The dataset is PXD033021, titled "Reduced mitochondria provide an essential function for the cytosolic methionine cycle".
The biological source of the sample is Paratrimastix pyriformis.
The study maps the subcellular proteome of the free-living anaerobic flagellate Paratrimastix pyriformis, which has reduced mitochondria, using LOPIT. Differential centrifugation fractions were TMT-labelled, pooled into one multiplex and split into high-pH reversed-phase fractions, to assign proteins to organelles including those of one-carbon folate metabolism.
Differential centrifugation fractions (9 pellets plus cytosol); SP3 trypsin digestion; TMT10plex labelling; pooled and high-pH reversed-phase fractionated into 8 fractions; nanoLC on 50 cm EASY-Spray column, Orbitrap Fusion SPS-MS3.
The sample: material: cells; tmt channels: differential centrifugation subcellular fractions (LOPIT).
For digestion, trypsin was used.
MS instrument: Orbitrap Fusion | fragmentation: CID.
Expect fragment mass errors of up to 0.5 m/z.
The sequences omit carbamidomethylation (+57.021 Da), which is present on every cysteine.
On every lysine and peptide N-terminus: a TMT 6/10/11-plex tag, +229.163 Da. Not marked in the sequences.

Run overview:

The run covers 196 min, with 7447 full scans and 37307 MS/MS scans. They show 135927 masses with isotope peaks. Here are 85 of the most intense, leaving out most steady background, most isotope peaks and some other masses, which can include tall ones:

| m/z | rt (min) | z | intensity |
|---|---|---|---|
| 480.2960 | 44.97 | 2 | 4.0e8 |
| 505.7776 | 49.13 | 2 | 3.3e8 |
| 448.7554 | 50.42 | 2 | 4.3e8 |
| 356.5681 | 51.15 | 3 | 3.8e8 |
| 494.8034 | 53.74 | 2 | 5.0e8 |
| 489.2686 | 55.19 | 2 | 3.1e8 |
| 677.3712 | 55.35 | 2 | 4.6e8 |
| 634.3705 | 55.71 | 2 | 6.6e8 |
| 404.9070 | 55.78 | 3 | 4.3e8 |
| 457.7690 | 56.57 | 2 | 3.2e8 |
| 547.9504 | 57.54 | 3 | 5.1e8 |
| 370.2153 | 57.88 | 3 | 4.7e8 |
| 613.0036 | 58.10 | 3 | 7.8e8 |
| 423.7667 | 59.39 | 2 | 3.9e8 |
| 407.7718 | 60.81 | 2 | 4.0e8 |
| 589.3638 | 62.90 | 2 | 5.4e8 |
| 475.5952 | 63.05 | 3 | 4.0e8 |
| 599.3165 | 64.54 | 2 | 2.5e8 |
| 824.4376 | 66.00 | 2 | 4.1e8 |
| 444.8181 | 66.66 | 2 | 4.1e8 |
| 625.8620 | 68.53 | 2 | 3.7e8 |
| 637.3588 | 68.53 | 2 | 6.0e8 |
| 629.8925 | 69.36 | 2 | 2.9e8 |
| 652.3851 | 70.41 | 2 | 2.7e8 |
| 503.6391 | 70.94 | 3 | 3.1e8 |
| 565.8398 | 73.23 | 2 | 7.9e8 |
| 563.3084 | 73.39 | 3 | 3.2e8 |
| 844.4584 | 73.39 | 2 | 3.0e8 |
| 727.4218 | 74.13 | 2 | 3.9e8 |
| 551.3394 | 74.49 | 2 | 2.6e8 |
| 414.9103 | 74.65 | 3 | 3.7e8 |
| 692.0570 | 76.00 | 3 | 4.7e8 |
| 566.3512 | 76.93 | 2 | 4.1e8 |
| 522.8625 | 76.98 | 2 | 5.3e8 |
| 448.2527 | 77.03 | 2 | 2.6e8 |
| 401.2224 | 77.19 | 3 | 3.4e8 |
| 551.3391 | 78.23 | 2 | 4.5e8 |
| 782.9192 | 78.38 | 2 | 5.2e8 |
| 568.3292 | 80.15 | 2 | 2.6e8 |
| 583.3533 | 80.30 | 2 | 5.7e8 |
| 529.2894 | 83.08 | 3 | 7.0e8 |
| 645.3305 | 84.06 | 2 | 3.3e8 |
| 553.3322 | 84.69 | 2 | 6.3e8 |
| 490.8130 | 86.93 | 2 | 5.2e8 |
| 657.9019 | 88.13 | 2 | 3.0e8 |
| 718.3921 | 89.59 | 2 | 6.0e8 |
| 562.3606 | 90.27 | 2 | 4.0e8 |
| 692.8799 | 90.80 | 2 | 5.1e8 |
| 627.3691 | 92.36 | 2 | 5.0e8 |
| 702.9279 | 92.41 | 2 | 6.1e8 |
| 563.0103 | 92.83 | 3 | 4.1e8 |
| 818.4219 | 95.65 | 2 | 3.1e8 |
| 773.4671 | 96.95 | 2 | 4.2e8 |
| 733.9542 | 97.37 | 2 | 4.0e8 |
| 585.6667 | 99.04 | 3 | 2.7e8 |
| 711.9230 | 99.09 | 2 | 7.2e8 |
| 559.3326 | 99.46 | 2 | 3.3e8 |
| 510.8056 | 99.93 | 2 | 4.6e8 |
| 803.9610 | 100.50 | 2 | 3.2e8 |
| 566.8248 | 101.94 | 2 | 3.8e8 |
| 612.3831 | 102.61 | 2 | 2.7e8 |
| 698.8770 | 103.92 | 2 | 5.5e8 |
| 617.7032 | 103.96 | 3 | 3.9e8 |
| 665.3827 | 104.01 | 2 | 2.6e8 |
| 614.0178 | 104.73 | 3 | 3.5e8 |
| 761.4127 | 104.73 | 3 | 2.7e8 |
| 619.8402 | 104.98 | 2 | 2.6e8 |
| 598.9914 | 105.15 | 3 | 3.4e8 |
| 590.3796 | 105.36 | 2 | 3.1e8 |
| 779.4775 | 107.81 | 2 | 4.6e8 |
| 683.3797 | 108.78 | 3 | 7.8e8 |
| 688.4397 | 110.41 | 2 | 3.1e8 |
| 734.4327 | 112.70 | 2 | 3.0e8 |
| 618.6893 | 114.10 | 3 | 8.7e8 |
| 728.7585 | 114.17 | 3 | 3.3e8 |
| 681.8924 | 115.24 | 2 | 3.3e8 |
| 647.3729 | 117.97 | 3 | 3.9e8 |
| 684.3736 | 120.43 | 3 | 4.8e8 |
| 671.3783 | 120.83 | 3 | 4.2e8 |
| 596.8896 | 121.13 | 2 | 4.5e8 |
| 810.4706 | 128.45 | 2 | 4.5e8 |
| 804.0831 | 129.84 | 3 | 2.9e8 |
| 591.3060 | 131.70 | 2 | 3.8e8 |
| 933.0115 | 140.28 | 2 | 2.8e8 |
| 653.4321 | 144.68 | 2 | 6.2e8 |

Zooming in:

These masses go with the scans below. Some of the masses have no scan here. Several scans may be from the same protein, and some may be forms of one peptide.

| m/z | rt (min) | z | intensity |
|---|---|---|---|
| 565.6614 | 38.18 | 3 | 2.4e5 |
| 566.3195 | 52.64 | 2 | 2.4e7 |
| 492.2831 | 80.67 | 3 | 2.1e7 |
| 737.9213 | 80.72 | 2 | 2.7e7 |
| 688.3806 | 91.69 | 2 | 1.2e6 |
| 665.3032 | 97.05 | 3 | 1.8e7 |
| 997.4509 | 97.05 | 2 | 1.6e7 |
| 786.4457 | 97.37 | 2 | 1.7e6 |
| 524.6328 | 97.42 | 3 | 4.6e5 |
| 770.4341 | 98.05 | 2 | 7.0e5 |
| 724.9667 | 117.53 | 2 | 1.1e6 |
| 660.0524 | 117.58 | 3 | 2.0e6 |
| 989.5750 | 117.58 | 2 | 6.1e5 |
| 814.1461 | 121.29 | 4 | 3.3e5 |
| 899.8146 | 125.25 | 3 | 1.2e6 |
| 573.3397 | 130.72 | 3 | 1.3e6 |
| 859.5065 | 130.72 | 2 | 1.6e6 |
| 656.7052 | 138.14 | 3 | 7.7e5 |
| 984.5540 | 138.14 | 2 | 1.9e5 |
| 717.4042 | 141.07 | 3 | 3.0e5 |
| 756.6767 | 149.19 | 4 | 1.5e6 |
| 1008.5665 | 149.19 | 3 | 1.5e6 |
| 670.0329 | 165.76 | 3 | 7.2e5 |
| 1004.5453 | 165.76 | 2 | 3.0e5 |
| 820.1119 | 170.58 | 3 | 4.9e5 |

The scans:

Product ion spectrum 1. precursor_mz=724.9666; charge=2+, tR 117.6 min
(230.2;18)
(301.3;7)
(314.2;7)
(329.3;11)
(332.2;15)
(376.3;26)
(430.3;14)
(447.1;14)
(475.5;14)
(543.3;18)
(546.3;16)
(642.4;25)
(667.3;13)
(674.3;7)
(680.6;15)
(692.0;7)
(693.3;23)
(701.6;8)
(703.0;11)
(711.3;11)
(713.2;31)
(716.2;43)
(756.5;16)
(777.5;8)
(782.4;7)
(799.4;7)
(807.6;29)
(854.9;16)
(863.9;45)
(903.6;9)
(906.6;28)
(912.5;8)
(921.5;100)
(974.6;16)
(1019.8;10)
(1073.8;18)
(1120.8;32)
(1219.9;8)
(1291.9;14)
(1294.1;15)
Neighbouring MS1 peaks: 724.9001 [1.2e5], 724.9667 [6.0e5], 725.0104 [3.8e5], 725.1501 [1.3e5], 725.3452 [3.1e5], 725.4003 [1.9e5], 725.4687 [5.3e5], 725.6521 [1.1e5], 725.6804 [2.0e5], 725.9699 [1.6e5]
What each peak is:
301.3,a1
329.3,b1
376.3,y1
430.3,b2
475.5,y2
543.3,b3
546.3,y3
642.4,b4
693.3,y4
716.2,precursor-H2O++
756.5,b5
807.6,y5
903.6,b6
906.6,y6
974.6,b7
1019.8,y7
1073.8,b8
1120.8,y8
Likeliest peptide: VTIVNFAVK (confidence 99%)
From: Dynein-1-beta heavy chain (PAPYR_7517, A0ABQ8UCW4)

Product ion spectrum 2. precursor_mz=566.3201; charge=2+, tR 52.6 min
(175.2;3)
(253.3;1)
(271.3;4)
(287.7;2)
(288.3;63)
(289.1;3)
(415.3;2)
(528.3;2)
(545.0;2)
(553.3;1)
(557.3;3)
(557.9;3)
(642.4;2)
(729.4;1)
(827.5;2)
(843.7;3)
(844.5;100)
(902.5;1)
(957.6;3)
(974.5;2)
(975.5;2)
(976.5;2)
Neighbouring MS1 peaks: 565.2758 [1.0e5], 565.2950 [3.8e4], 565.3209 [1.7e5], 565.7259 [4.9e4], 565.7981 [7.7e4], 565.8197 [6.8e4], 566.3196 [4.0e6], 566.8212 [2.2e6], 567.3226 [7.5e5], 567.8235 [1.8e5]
What each peak is:
175.2,y1
271.3,y2-NH3
288.3,y2
528.3,b3
557.3,precursor-H2O++
642.4,b4
729.4,b5
844.5,b6
957.6,b7
Likeliest peptide: GQLNSDLR (confidence 99%)
From: Tubulin beta chain (PAPYR_744, A0ABQ8UUD6)

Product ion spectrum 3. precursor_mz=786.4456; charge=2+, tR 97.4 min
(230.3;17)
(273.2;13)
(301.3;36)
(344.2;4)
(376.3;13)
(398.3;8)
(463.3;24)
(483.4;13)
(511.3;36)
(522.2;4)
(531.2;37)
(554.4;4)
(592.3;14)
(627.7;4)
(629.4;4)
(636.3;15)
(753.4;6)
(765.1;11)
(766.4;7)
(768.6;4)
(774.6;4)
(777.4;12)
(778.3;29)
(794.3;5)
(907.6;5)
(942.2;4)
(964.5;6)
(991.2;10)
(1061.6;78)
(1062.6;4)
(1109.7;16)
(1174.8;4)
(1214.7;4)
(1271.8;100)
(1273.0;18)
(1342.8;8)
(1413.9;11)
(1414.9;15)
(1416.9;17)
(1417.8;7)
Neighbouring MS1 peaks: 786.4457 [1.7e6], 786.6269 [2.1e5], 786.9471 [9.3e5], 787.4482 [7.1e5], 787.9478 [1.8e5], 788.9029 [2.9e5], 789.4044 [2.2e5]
What each peak is:
273.2,a1
301.3,b1
376.3,y1
398.3,b2
463.3,y2
483.4,a3
511.3,b3
522.2,y7-H2O++
531.2,y7++
592.3,y3
636.3,y9++
777.4,precursor-H2O++
778.3,y4
907.6,y5
964.5,y6
1061.6,y7
1062.6,y7 isotope
1109.7,b8
1174.8,y8
1271.8,y9
Likeliest peptide: APLPGEWESK (confidence 99%)
From: Dynein-1-beta heavy chain (PAPYR_7517, A0ABQ8UCW4)

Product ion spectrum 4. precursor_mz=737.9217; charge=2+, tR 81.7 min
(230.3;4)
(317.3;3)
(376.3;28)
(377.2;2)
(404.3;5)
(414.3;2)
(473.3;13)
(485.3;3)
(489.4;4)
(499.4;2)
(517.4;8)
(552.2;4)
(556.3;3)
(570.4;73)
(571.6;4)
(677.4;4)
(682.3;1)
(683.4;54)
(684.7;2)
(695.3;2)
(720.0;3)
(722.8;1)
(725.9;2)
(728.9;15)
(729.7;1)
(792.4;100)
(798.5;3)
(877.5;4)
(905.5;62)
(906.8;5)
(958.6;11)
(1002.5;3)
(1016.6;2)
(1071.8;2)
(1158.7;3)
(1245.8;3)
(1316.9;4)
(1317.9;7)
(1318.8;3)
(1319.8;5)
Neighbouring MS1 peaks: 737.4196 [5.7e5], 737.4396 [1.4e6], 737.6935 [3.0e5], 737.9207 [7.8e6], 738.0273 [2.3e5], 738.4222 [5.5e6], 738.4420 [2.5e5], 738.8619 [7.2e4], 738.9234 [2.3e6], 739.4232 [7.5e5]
What each peak is:
317.3,b1
376.3,y1 or a2
404.3,b2
473.3,y2
489.4,a3
499.4,b3-H2O
517.4,b3
570.4,y3
677.4,b4
683.4,y4
728.9,precursor-H2O++
792.4,b5
798.5,y5
877.5,a6
905.5,b6
958.6,y6
1002.5,b7
1071.8,y7
1158.7,y8
Likeliest peptide: SSICDIPPK (confidence 99%)
From: Tubulin beta chain (PAPYR_744, A0ABQ8UUD6)

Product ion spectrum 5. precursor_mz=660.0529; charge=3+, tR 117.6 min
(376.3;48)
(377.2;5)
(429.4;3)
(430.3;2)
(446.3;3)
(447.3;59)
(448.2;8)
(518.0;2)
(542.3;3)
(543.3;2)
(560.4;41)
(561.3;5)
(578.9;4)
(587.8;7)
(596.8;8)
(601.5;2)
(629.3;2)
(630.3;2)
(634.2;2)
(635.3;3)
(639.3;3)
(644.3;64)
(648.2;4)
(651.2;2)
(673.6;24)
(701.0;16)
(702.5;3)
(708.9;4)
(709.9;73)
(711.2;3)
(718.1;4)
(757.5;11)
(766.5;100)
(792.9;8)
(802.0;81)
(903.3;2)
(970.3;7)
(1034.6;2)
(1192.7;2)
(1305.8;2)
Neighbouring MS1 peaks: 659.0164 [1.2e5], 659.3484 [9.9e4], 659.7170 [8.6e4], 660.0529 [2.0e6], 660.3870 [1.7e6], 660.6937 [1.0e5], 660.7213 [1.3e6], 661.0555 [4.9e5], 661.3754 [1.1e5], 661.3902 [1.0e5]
What each peak is:
376.3,y1
377.2,y1 isotope
429.4,y2-H2O
447.3,y2
448.2,y2 isotope
518.0,b10++
560.4,y3
561.3,y3 isotope
596.8,b12++
644.3,b13-H2O++
673.6,y4
701.0,b14-H2O++
702.5,b6
709.9,b14++
718.1,y13++
757.5,b15-H2O++
766.5,b15++
802.0,b16++
1034.6,b10
1192.7,b12
1305.8,b13
Likeliest peptide: SLGGGTGSGMGTLLIAK (confidence 99%)
From: Tubulin beta chain (PAPYR_744, A0ABQ8UUD6)

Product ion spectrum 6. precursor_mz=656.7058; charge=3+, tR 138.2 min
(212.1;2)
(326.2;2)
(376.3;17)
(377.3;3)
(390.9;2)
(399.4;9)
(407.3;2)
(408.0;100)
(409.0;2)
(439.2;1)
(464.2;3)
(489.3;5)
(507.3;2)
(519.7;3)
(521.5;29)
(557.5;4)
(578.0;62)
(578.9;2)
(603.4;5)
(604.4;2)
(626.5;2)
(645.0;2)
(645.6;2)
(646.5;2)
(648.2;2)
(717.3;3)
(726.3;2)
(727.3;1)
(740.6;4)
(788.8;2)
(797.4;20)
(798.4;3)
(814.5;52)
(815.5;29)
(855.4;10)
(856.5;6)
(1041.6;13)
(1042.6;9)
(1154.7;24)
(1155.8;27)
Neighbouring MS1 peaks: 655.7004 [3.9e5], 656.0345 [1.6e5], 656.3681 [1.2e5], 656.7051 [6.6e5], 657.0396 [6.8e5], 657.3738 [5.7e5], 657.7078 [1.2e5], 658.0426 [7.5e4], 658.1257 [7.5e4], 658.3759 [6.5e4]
What each peak is:
376.3,y1
377.3,y1 isotope
408.0,y5++
464.2,y6++
489.3,y2
521.5,b6++
557.5,y7++
578.0,b7++
603.4,y3
604.4,y3 isotope
717.3,y4
740.6,b10++
797.4,b11++ or y5-NH3
814.5,y5
815.5,y5 isotope
855.4,b5
856.5,b5 isotope
1041.6,b6
1042.6,b6 isotope
1154.7,b7
Likeliest peptide: SYFVEWIPNNIK (confidence 99%)
From: Tubulin beta chain (PAPYR_744, A0ABQ8UUD6)

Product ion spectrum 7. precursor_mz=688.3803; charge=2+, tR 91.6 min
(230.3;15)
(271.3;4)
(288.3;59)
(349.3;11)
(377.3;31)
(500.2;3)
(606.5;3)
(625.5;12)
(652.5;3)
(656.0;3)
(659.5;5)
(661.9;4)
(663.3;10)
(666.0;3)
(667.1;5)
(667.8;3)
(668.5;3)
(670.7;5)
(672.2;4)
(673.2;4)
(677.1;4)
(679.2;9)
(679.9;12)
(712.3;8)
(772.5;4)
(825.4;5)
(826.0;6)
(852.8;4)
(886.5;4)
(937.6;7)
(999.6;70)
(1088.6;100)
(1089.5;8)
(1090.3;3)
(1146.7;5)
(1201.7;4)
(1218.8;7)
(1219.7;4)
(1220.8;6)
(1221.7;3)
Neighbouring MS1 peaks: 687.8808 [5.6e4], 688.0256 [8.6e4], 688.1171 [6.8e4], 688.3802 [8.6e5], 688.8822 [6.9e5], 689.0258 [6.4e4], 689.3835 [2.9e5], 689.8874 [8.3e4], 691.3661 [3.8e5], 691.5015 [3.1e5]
Compared with scan 2, the neutral mass is about 244.12 Da heavier. Shared peaks include scan 2's y2. Moved by the same mass: that scan's b3 to 772.5 (b5 here), b4 to 886.5 (b6 here), b6 to 1088.6 (b8 here), b7 to 1201.7 (b9 here).
What each peak is:
271.3,y2-NH3
288.3,y2
349.3,a1
377.3,b1
659.5,b4
679.2,precursor-H2O++
772.5,b5
886.5,b6
999.6,y9
1088.6,b8
1089.5,b8 isotope
1201.7,b9
Likeliest peptide: FPGQLNSDLR (confidence 99%)
From: Tubulin beta chain (PAPYR_744, A0ABQ8UUD6)

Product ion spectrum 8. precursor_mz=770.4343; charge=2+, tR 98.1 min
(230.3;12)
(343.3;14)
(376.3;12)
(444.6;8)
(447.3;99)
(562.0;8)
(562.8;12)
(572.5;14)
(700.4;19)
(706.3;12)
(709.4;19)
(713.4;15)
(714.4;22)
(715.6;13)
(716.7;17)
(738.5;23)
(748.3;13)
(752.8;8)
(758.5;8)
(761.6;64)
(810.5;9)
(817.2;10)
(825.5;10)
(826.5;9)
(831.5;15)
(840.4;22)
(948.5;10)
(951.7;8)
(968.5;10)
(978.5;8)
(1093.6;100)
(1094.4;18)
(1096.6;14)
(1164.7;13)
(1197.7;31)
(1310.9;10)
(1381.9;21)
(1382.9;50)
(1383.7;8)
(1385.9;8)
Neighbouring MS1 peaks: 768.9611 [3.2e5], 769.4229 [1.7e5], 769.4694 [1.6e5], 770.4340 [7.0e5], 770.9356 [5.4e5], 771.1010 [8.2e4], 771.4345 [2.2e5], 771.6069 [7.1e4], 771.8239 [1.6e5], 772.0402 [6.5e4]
What each peak is:
343.3,b1
376.3,y1
447.3,y2
572.5,b3
700.4,b4
709.4,y4
761.6,precursor-H2O++
831.5,b5
840.4,y5
968.5,y6
978.5,b6
1093.6,b7
1094.4,b7 isotope
1096.6,y7
1164.7,b8
1197.7,y8
Likeliest peptide: LTQQMFDAK (confidence 99%)
From: Tubulin beta chain (PAPYR_744, A0ABQ8UUD6)

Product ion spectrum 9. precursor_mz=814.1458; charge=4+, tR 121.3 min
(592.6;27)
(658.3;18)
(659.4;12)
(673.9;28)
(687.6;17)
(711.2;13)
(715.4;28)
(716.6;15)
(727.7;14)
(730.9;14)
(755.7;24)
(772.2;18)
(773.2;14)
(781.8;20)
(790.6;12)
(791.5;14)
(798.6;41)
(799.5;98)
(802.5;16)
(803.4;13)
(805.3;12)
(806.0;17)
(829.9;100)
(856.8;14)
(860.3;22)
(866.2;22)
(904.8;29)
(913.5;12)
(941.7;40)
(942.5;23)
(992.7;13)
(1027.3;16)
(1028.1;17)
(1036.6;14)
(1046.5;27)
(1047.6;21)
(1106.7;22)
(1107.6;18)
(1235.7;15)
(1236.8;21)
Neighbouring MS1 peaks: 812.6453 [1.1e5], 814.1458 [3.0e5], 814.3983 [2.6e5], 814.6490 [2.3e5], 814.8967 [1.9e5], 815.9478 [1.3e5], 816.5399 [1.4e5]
What each peak is:
592.6,y10++
658.3,y5
673.9,y19+++
715.4,b10++
772.2,b11++
791.5,b4
798.6,y15++ or b20+++
856.8,y16++
860.3,y7
941.7,y18++
992.7,b16++
1027.3,b17-H2O++ or b26+++
1046.5,y9
1047.6,y9 isotope
1106.7,b7
1107.6,b7 isotope
1235.7,b8
Likeliest peptide: FWEVISDEHGIDPTGASHGESDLQLER (confidence 99%)
From: Tubulin beta chain (PAPYR_744, A0ABQ8UUD6)

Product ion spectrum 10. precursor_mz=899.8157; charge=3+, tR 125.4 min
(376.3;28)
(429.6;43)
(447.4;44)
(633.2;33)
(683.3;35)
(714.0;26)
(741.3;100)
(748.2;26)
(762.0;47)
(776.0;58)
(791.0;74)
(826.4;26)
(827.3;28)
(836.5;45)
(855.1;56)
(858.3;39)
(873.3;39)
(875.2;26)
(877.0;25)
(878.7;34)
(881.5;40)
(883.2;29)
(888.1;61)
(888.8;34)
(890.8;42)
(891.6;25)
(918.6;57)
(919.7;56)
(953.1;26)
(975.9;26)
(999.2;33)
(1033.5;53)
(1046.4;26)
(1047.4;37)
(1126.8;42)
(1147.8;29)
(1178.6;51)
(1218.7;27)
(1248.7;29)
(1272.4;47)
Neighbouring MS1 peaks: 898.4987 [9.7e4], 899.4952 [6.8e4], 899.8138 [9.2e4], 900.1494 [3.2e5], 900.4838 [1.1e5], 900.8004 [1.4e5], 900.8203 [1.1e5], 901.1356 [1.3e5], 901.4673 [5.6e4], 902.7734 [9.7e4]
What each peak is:
376.3,y1
447.4,y2
633.2,y3
683.3,b9++
776.0,b11++
826.4,b12++
855.1,b13++
858.3,b5
890.8,b14++
918.6,y6
975.9,b16++
1033.5,b17++
1046.4,y8
1147.8,y9
1178.6,y19++
1218.7,b8
Likeliest peptide: IFRPDNFVFGQTGAGNNWAK (confidence 99%)
From: Tubulin beta chain (PAPYR_744, A0ABQ8UUD6)

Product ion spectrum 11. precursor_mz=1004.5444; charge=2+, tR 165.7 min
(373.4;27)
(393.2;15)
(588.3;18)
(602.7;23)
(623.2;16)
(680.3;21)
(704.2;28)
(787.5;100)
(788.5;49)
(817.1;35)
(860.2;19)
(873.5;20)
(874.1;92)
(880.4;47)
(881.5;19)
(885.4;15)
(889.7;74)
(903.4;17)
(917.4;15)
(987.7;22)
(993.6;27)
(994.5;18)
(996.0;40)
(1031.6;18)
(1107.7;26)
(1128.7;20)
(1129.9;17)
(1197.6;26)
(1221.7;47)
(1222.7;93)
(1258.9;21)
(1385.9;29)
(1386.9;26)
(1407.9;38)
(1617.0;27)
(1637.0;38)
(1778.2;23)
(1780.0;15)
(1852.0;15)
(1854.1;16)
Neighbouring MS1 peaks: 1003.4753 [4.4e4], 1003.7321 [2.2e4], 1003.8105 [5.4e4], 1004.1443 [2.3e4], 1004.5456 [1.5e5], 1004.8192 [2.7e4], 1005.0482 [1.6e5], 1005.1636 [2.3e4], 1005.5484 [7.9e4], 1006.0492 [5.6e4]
What each peak is:
373.4,y3
393.2,b1
623.2,b3
680.3,b4
787.5,y7
788.5,y7 isotope
880.4,b6
881.5,b6 isotope
993.6,b7
994.5,b7 isotope
996.0,precursor-H2O++
1128.7,y10
1129.9,y10 isotope
1221.7,b9
1385.9,y13
1386.9,y13 isotope
1407.9,b11
Likeliest peptide: YTEGAELIDSVLDVVR (confidence 99%)
From: Tubulin beta chain (PAPYR_744, A0ABQ8UUD6)

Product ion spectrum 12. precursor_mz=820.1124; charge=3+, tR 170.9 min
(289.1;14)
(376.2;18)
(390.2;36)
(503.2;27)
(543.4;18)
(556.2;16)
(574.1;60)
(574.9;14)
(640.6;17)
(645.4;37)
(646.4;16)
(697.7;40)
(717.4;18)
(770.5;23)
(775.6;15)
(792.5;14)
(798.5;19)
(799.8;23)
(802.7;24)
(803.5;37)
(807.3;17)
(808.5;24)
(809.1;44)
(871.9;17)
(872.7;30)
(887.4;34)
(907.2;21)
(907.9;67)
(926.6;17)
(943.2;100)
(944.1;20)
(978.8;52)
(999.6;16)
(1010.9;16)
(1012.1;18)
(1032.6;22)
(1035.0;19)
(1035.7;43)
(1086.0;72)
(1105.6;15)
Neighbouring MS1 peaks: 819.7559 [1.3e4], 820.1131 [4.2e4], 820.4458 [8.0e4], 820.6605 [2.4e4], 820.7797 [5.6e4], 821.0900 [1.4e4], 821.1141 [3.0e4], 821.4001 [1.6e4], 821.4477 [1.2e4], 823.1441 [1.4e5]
What each peak is:
289.1,y3
390.2,y4
503.2,y5
556.2,y6-H2O
574.1,y6
645.4,y7
646.4,y7 isotope
871.9,b15++
907.9,b16++
943.2,b17++
978.8,b18++
999.6,b8
1035.0,b19++
1086.0,b20++
Likeliest peptide: ALAGQVVMSGELEEVAAALTGGR (confidence 90%)
From: Dynein-1-beta heavy chain (PAPYR_7517, A0ABQ8UCW4)

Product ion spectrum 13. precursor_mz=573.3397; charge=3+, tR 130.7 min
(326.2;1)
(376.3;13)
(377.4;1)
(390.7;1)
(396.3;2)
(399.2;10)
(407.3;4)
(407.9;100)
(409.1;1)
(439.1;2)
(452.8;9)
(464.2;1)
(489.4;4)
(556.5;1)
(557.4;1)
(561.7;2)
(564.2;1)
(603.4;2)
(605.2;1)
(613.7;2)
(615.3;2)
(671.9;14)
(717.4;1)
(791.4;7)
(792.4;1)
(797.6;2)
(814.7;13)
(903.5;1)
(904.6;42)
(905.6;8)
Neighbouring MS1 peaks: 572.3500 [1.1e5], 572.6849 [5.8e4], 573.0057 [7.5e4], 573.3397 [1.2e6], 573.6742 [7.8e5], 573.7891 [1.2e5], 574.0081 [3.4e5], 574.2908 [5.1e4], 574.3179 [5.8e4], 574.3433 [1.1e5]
Against scan 6, this peptide measures about 250.10 Da lighter. The peaks in common include that scan's y1, y2, y3, y5 and y5++. Moved by the same mass, divided by the ion's charge: scan 6's b6 to 791.4 (b4 here), b6++ to 396.3 (b4++ here), b7 to 904.6 (b5 here), b7++ to 452.8 (b5++ here), b10++ to 615.3 (b8++ here).
What each peak is:
376.3,y1
377.4,y1 isotope
396.3,b4++
399.2,y5-NH3++ or y5-H2O++
407.9,y5++
452.8,b5++
489.4,y2
603.4,y3
615.3,b8++
791.4,b4
792.4,b4 isotope
797.6,y5-NH3
814.7,y5
904.6,b5
905.6,b5 isotope
Likeliest peptide: FVEWIPNNIK (confidence 99%)
From: Tubulin beta chain (PAPYR_744, A0ABQ8UUD6)

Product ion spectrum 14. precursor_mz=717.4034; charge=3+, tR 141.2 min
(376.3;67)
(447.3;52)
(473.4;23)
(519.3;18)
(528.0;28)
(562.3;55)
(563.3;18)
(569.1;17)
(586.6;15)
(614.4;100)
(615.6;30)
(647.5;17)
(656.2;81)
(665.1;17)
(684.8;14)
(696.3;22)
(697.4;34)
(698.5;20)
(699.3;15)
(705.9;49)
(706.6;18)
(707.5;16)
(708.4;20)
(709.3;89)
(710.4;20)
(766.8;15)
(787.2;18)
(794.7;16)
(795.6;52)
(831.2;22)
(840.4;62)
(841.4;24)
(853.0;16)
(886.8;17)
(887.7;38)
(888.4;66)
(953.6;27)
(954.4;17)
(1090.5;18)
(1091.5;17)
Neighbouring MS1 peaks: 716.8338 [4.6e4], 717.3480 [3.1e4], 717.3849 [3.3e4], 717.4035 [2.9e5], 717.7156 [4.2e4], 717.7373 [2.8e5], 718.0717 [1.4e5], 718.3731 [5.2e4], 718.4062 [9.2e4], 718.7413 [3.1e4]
Relative to scan 8, the neutral mass is about 610.33 Da heavier. The peaks in common include that scan's y1, y2 and y4. Moved by the same mass: that scan's b1 to 953.6 (b7 here).
What each peak is:
376.3,y1
447.3,y2
528.0,b8++
562.3,y3
563.3,y3 isotope
614.4,b4
615.6,b4 isotope
656.2,b10++ or y9++
709.3,y4
710.4,y4 isotope
840.4,y5 or b6
888.4,b14++
953.6,b7
Likeliest peptide: ALTVPELTQQMFDAK (confidence 99%)
From: Tubulin beta chain (PAPYR_744, A0ABQ8UUD6)

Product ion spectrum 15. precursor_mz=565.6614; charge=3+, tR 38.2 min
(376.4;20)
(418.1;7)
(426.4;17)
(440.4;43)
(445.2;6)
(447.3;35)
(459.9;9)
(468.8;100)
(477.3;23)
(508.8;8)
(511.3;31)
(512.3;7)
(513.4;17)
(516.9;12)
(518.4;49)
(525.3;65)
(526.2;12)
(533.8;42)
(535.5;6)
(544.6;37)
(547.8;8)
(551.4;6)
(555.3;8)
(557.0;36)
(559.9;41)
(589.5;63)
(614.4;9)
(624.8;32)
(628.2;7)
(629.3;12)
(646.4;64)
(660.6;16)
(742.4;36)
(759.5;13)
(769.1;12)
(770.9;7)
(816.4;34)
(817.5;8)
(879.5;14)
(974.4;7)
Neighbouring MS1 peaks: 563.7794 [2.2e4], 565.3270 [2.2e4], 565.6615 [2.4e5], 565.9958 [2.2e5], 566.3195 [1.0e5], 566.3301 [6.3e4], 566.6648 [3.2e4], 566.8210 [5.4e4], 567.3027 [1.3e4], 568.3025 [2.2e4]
What each peak is:
376.4,y1
440.4,b5++
447.3,y2
459.9,b6-H2O++
468.8,b6++
477.3,y7++
518.4,y3
525.3,b7++
559.9,precursor-H2O+++
589.5,b8++
614.4,b3
624.8,b9++
646.4,y4
660.6,b10++
742.4,b4
759.5,y5
816.4,y6
817.5,y6 isotope
879.5,b5
Likeliest peptide: QQQQHGIQAAK (confidence 99%)
From: CUB domain-containing protein (PAPYR_7798, A0ABQ8UGP8)

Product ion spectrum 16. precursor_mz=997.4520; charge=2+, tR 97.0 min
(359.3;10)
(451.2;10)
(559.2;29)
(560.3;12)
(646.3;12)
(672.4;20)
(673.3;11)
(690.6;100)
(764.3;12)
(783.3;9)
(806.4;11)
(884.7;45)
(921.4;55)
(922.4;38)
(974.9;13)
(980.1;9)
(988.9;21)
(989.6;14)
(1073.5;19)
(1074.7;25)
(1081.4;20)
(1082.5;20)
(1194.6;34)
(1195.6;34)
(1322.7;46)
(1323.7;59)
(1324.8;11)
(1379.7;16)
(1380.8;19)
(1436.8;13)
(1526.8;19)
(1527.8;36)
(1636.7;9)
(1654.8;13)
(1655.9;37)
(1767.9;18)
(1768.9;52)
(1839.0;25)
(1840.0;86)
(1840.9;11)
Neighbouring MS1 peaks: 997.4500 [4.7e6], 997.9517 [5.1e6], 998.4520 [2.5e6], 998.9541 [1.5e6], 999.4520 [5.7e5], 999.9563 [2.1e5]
What each peak is:
359.3,b1
559.2,b3
560.3,b3 isotope
646.3,b4
672.4,y6
673.3,y6 isotope
806.4,b5
921.4,b6
922.4,b6 isotope
988.9,precursor-H2O++
1073.5,y9
1081.4,b7
1194.6,b8
1322.7,b9
1379.7,b10
1526.8,b11
1636.7,b12-H2O
1654.8,b12
1767.9,b13
1839.0,b14
Likeliest peptide: EAESCDCLQGFQIAH (confidence 99%)
From: Tubulin beta chain (PAPYR_744, A0ABQ8UUD6)

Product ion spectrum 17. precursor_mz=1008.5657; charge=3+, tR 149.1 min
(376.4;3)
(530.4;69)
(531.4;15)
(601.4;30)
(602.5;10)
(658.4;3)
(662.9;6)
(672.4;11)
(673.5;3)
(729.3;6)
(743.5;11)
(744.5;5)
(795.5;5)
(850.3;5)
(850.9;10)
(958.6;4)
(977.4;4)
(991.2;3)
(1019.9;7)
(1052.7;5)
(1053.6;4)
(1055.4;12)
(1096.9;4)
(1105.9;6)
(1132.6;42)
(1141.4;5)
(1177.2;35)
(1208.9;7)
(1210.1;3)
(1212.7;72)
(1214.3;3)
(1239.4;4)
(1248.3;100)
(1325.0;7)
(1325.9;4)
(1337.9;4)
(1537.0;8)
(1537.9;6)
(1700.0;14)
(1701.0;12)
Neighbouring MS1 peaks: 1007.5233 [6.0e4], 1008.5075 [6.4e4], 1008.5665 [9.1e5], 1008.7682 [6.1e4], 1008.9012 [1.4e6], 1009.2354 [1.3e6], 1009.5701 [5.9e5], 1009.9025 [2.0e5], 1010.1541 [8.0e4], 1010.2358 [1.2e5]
What each peak is:
376.4,y1
530.4,y3
531.4,y3 isotope
601.4,y4
602.5,y4 isotope
658.4,b4
662.9,y12++
672.4,y5
673.5,y5 isotope
729.3,b5
743.5,y6
850.9,b14++
1052.7,b8
1053.6,b8 isotope
1055.4,b18++
1105.9,b19++
1132.6,b20-H2O++ or b20-NH3++
1141.4,b20++
1208.9,b10
1248.3,y23++
1337.9,b11
1537.0,b13
1537.9,b13 isotope
1700.0,b14
1701.0,b14 isotope
Likeliest peptide: ADLEAPLLGVEAQYPQLATAAAAPGK (confidence 99%)
From: Magnesium transporter NIPA3 (PAPYR_7321, A0ABQ8UHR7)

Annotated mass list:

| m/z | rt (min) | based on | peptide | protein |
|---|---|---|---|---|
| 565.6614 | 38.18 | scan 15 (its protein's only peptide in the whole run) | QQQQHGIQAAK | CUB domain-containing protein (A0ABQ8UGP8) (rests on one peptide) |
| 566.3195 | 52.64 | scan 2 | GQLNSDLR | Tubulin beta chain (A0ABQ8UUD6) |
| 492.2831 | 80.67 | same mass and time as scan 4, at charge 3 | SSICDIPPK | Tubulin beta chain (A0ABQ8UUD6) |
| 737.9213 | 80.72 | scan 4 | SSICDIPPK | Tubulin beta chain (A0ABQ8UUD6) |
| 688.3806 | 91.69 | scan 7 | FPGQLNSDLR | Tubulin beta chain (A0ABQ8UUD6) |
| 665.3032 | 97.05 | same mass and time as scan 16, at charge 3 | EAESCDCLQGFQIAH | Tubulin beta chain (A0ABQ8UUD6) |
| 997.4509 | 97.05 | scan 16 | EAESCDCLQGFQIAH | Tubulin beta chain (A0ABQ8UUD6) |
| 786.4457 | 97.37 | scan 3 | APLPGEWESK | Dynein-1-beta heavy chain (A0ABQ8UCW4) |
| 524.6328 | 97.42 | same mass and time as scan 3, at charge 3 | APLPGEWESK | Dynein-1-beta heavy chain (A0ABQ8UCW4) |
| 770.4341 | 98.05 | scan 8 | LTQQMFDAK | Tubulin beta chain (A0ABQ8UUD6) |
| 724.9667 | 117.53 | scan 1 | VTIVNFAVK | Dynein-1-beta heavy chain (A0ABQ8UCW4) |
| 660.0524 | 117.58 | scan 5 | SLGGGTGSGMGTLLIAK | Tubulin beta chain (A0ABQ8UUD6) |
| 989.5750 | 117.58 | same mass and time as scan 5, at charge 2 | SLGGGTGSGMGTLLIAK | Tubulin beta chain (A0ABQ8UUD6) |
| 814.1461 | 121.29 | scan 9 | FWEVISDEHGIDPTGASHGESDLQLER | Tubulin beta chain (A0ABQ8UUD6) |
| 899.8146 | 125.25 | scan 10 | IFRPDNFVFGQTGAGNNWAK | Tubulin beta chain (A0ABQ8UUD6) |
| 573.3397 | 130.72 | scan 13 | FVEWIPNNIK | Tubulin beta chain (A0ABQ8UUD6) |
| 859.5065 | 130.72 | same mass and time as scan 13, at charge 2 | FVEWIPNNIK | Tubulin beta chain (A0ABQ8UUD6) |
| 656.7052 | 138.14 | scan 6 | SYFVEWIPNNIK | Tubulin beta chain (A0ABQ8UUD6) |
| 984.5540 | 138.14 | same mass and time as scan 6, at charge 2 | SYFVEWIPNNIK | Tubulin beta chain (A0ABQ8UUD6) |
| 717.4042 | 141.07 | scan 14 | ALTVPELTQQMFDAK | Tubulin beta chain (A0ABQ8UUD6) |
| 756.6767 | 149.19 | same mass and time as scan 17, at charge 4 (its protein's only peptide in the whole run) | ADLEAPLLGVEAQYPQLATAAAAPGK | Magnesium transporter NIPA3 (A0ABQ8UHR7) (rests on one peptide) |
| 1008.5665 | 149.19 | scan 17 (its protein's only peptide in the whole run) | ADLEAPLLGVEAQYPQLATAAAAPGK | Magnesium transporter NIPA3 (A0ABQ8UHR7) (rests on one peptide) |
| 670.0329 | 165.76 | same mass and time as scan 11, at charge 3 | YTEGAELIDSVLDVVR | Tubulin beta chain (A0ABQ8UUD6) |
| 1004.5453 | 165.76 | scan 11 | YTEGAELIDSVLDVVR | Tubulin beta chain (A0ABQ8UUD6) |
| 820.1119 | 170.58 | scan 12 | ALAGQVVMSGELEEVAAALTGGR | Dynein-1-beta heavy chain (A0ABQ8UCW4) |

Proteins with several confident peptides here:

- Scans 1, 3 and 12: 3 peptides of Dynein-1-beta heavy chain (PAPYR_7517, A0ABQ8UCW4). These scans cover residues 98-106, 376-385 and 822-844 of its 1044 residues.
- Scans 2, 4, 5, 6, 7, 8, 9, 10, 11, 13, 14 and 16: 12 peptides of Tubulin beta chain (PAPYR_744, A0ABQ8UUD6). These scans cover residues 20-46, 84-103, 106-121, 123-154, 242-251, 283-297 and 339-359 of its 452 residues.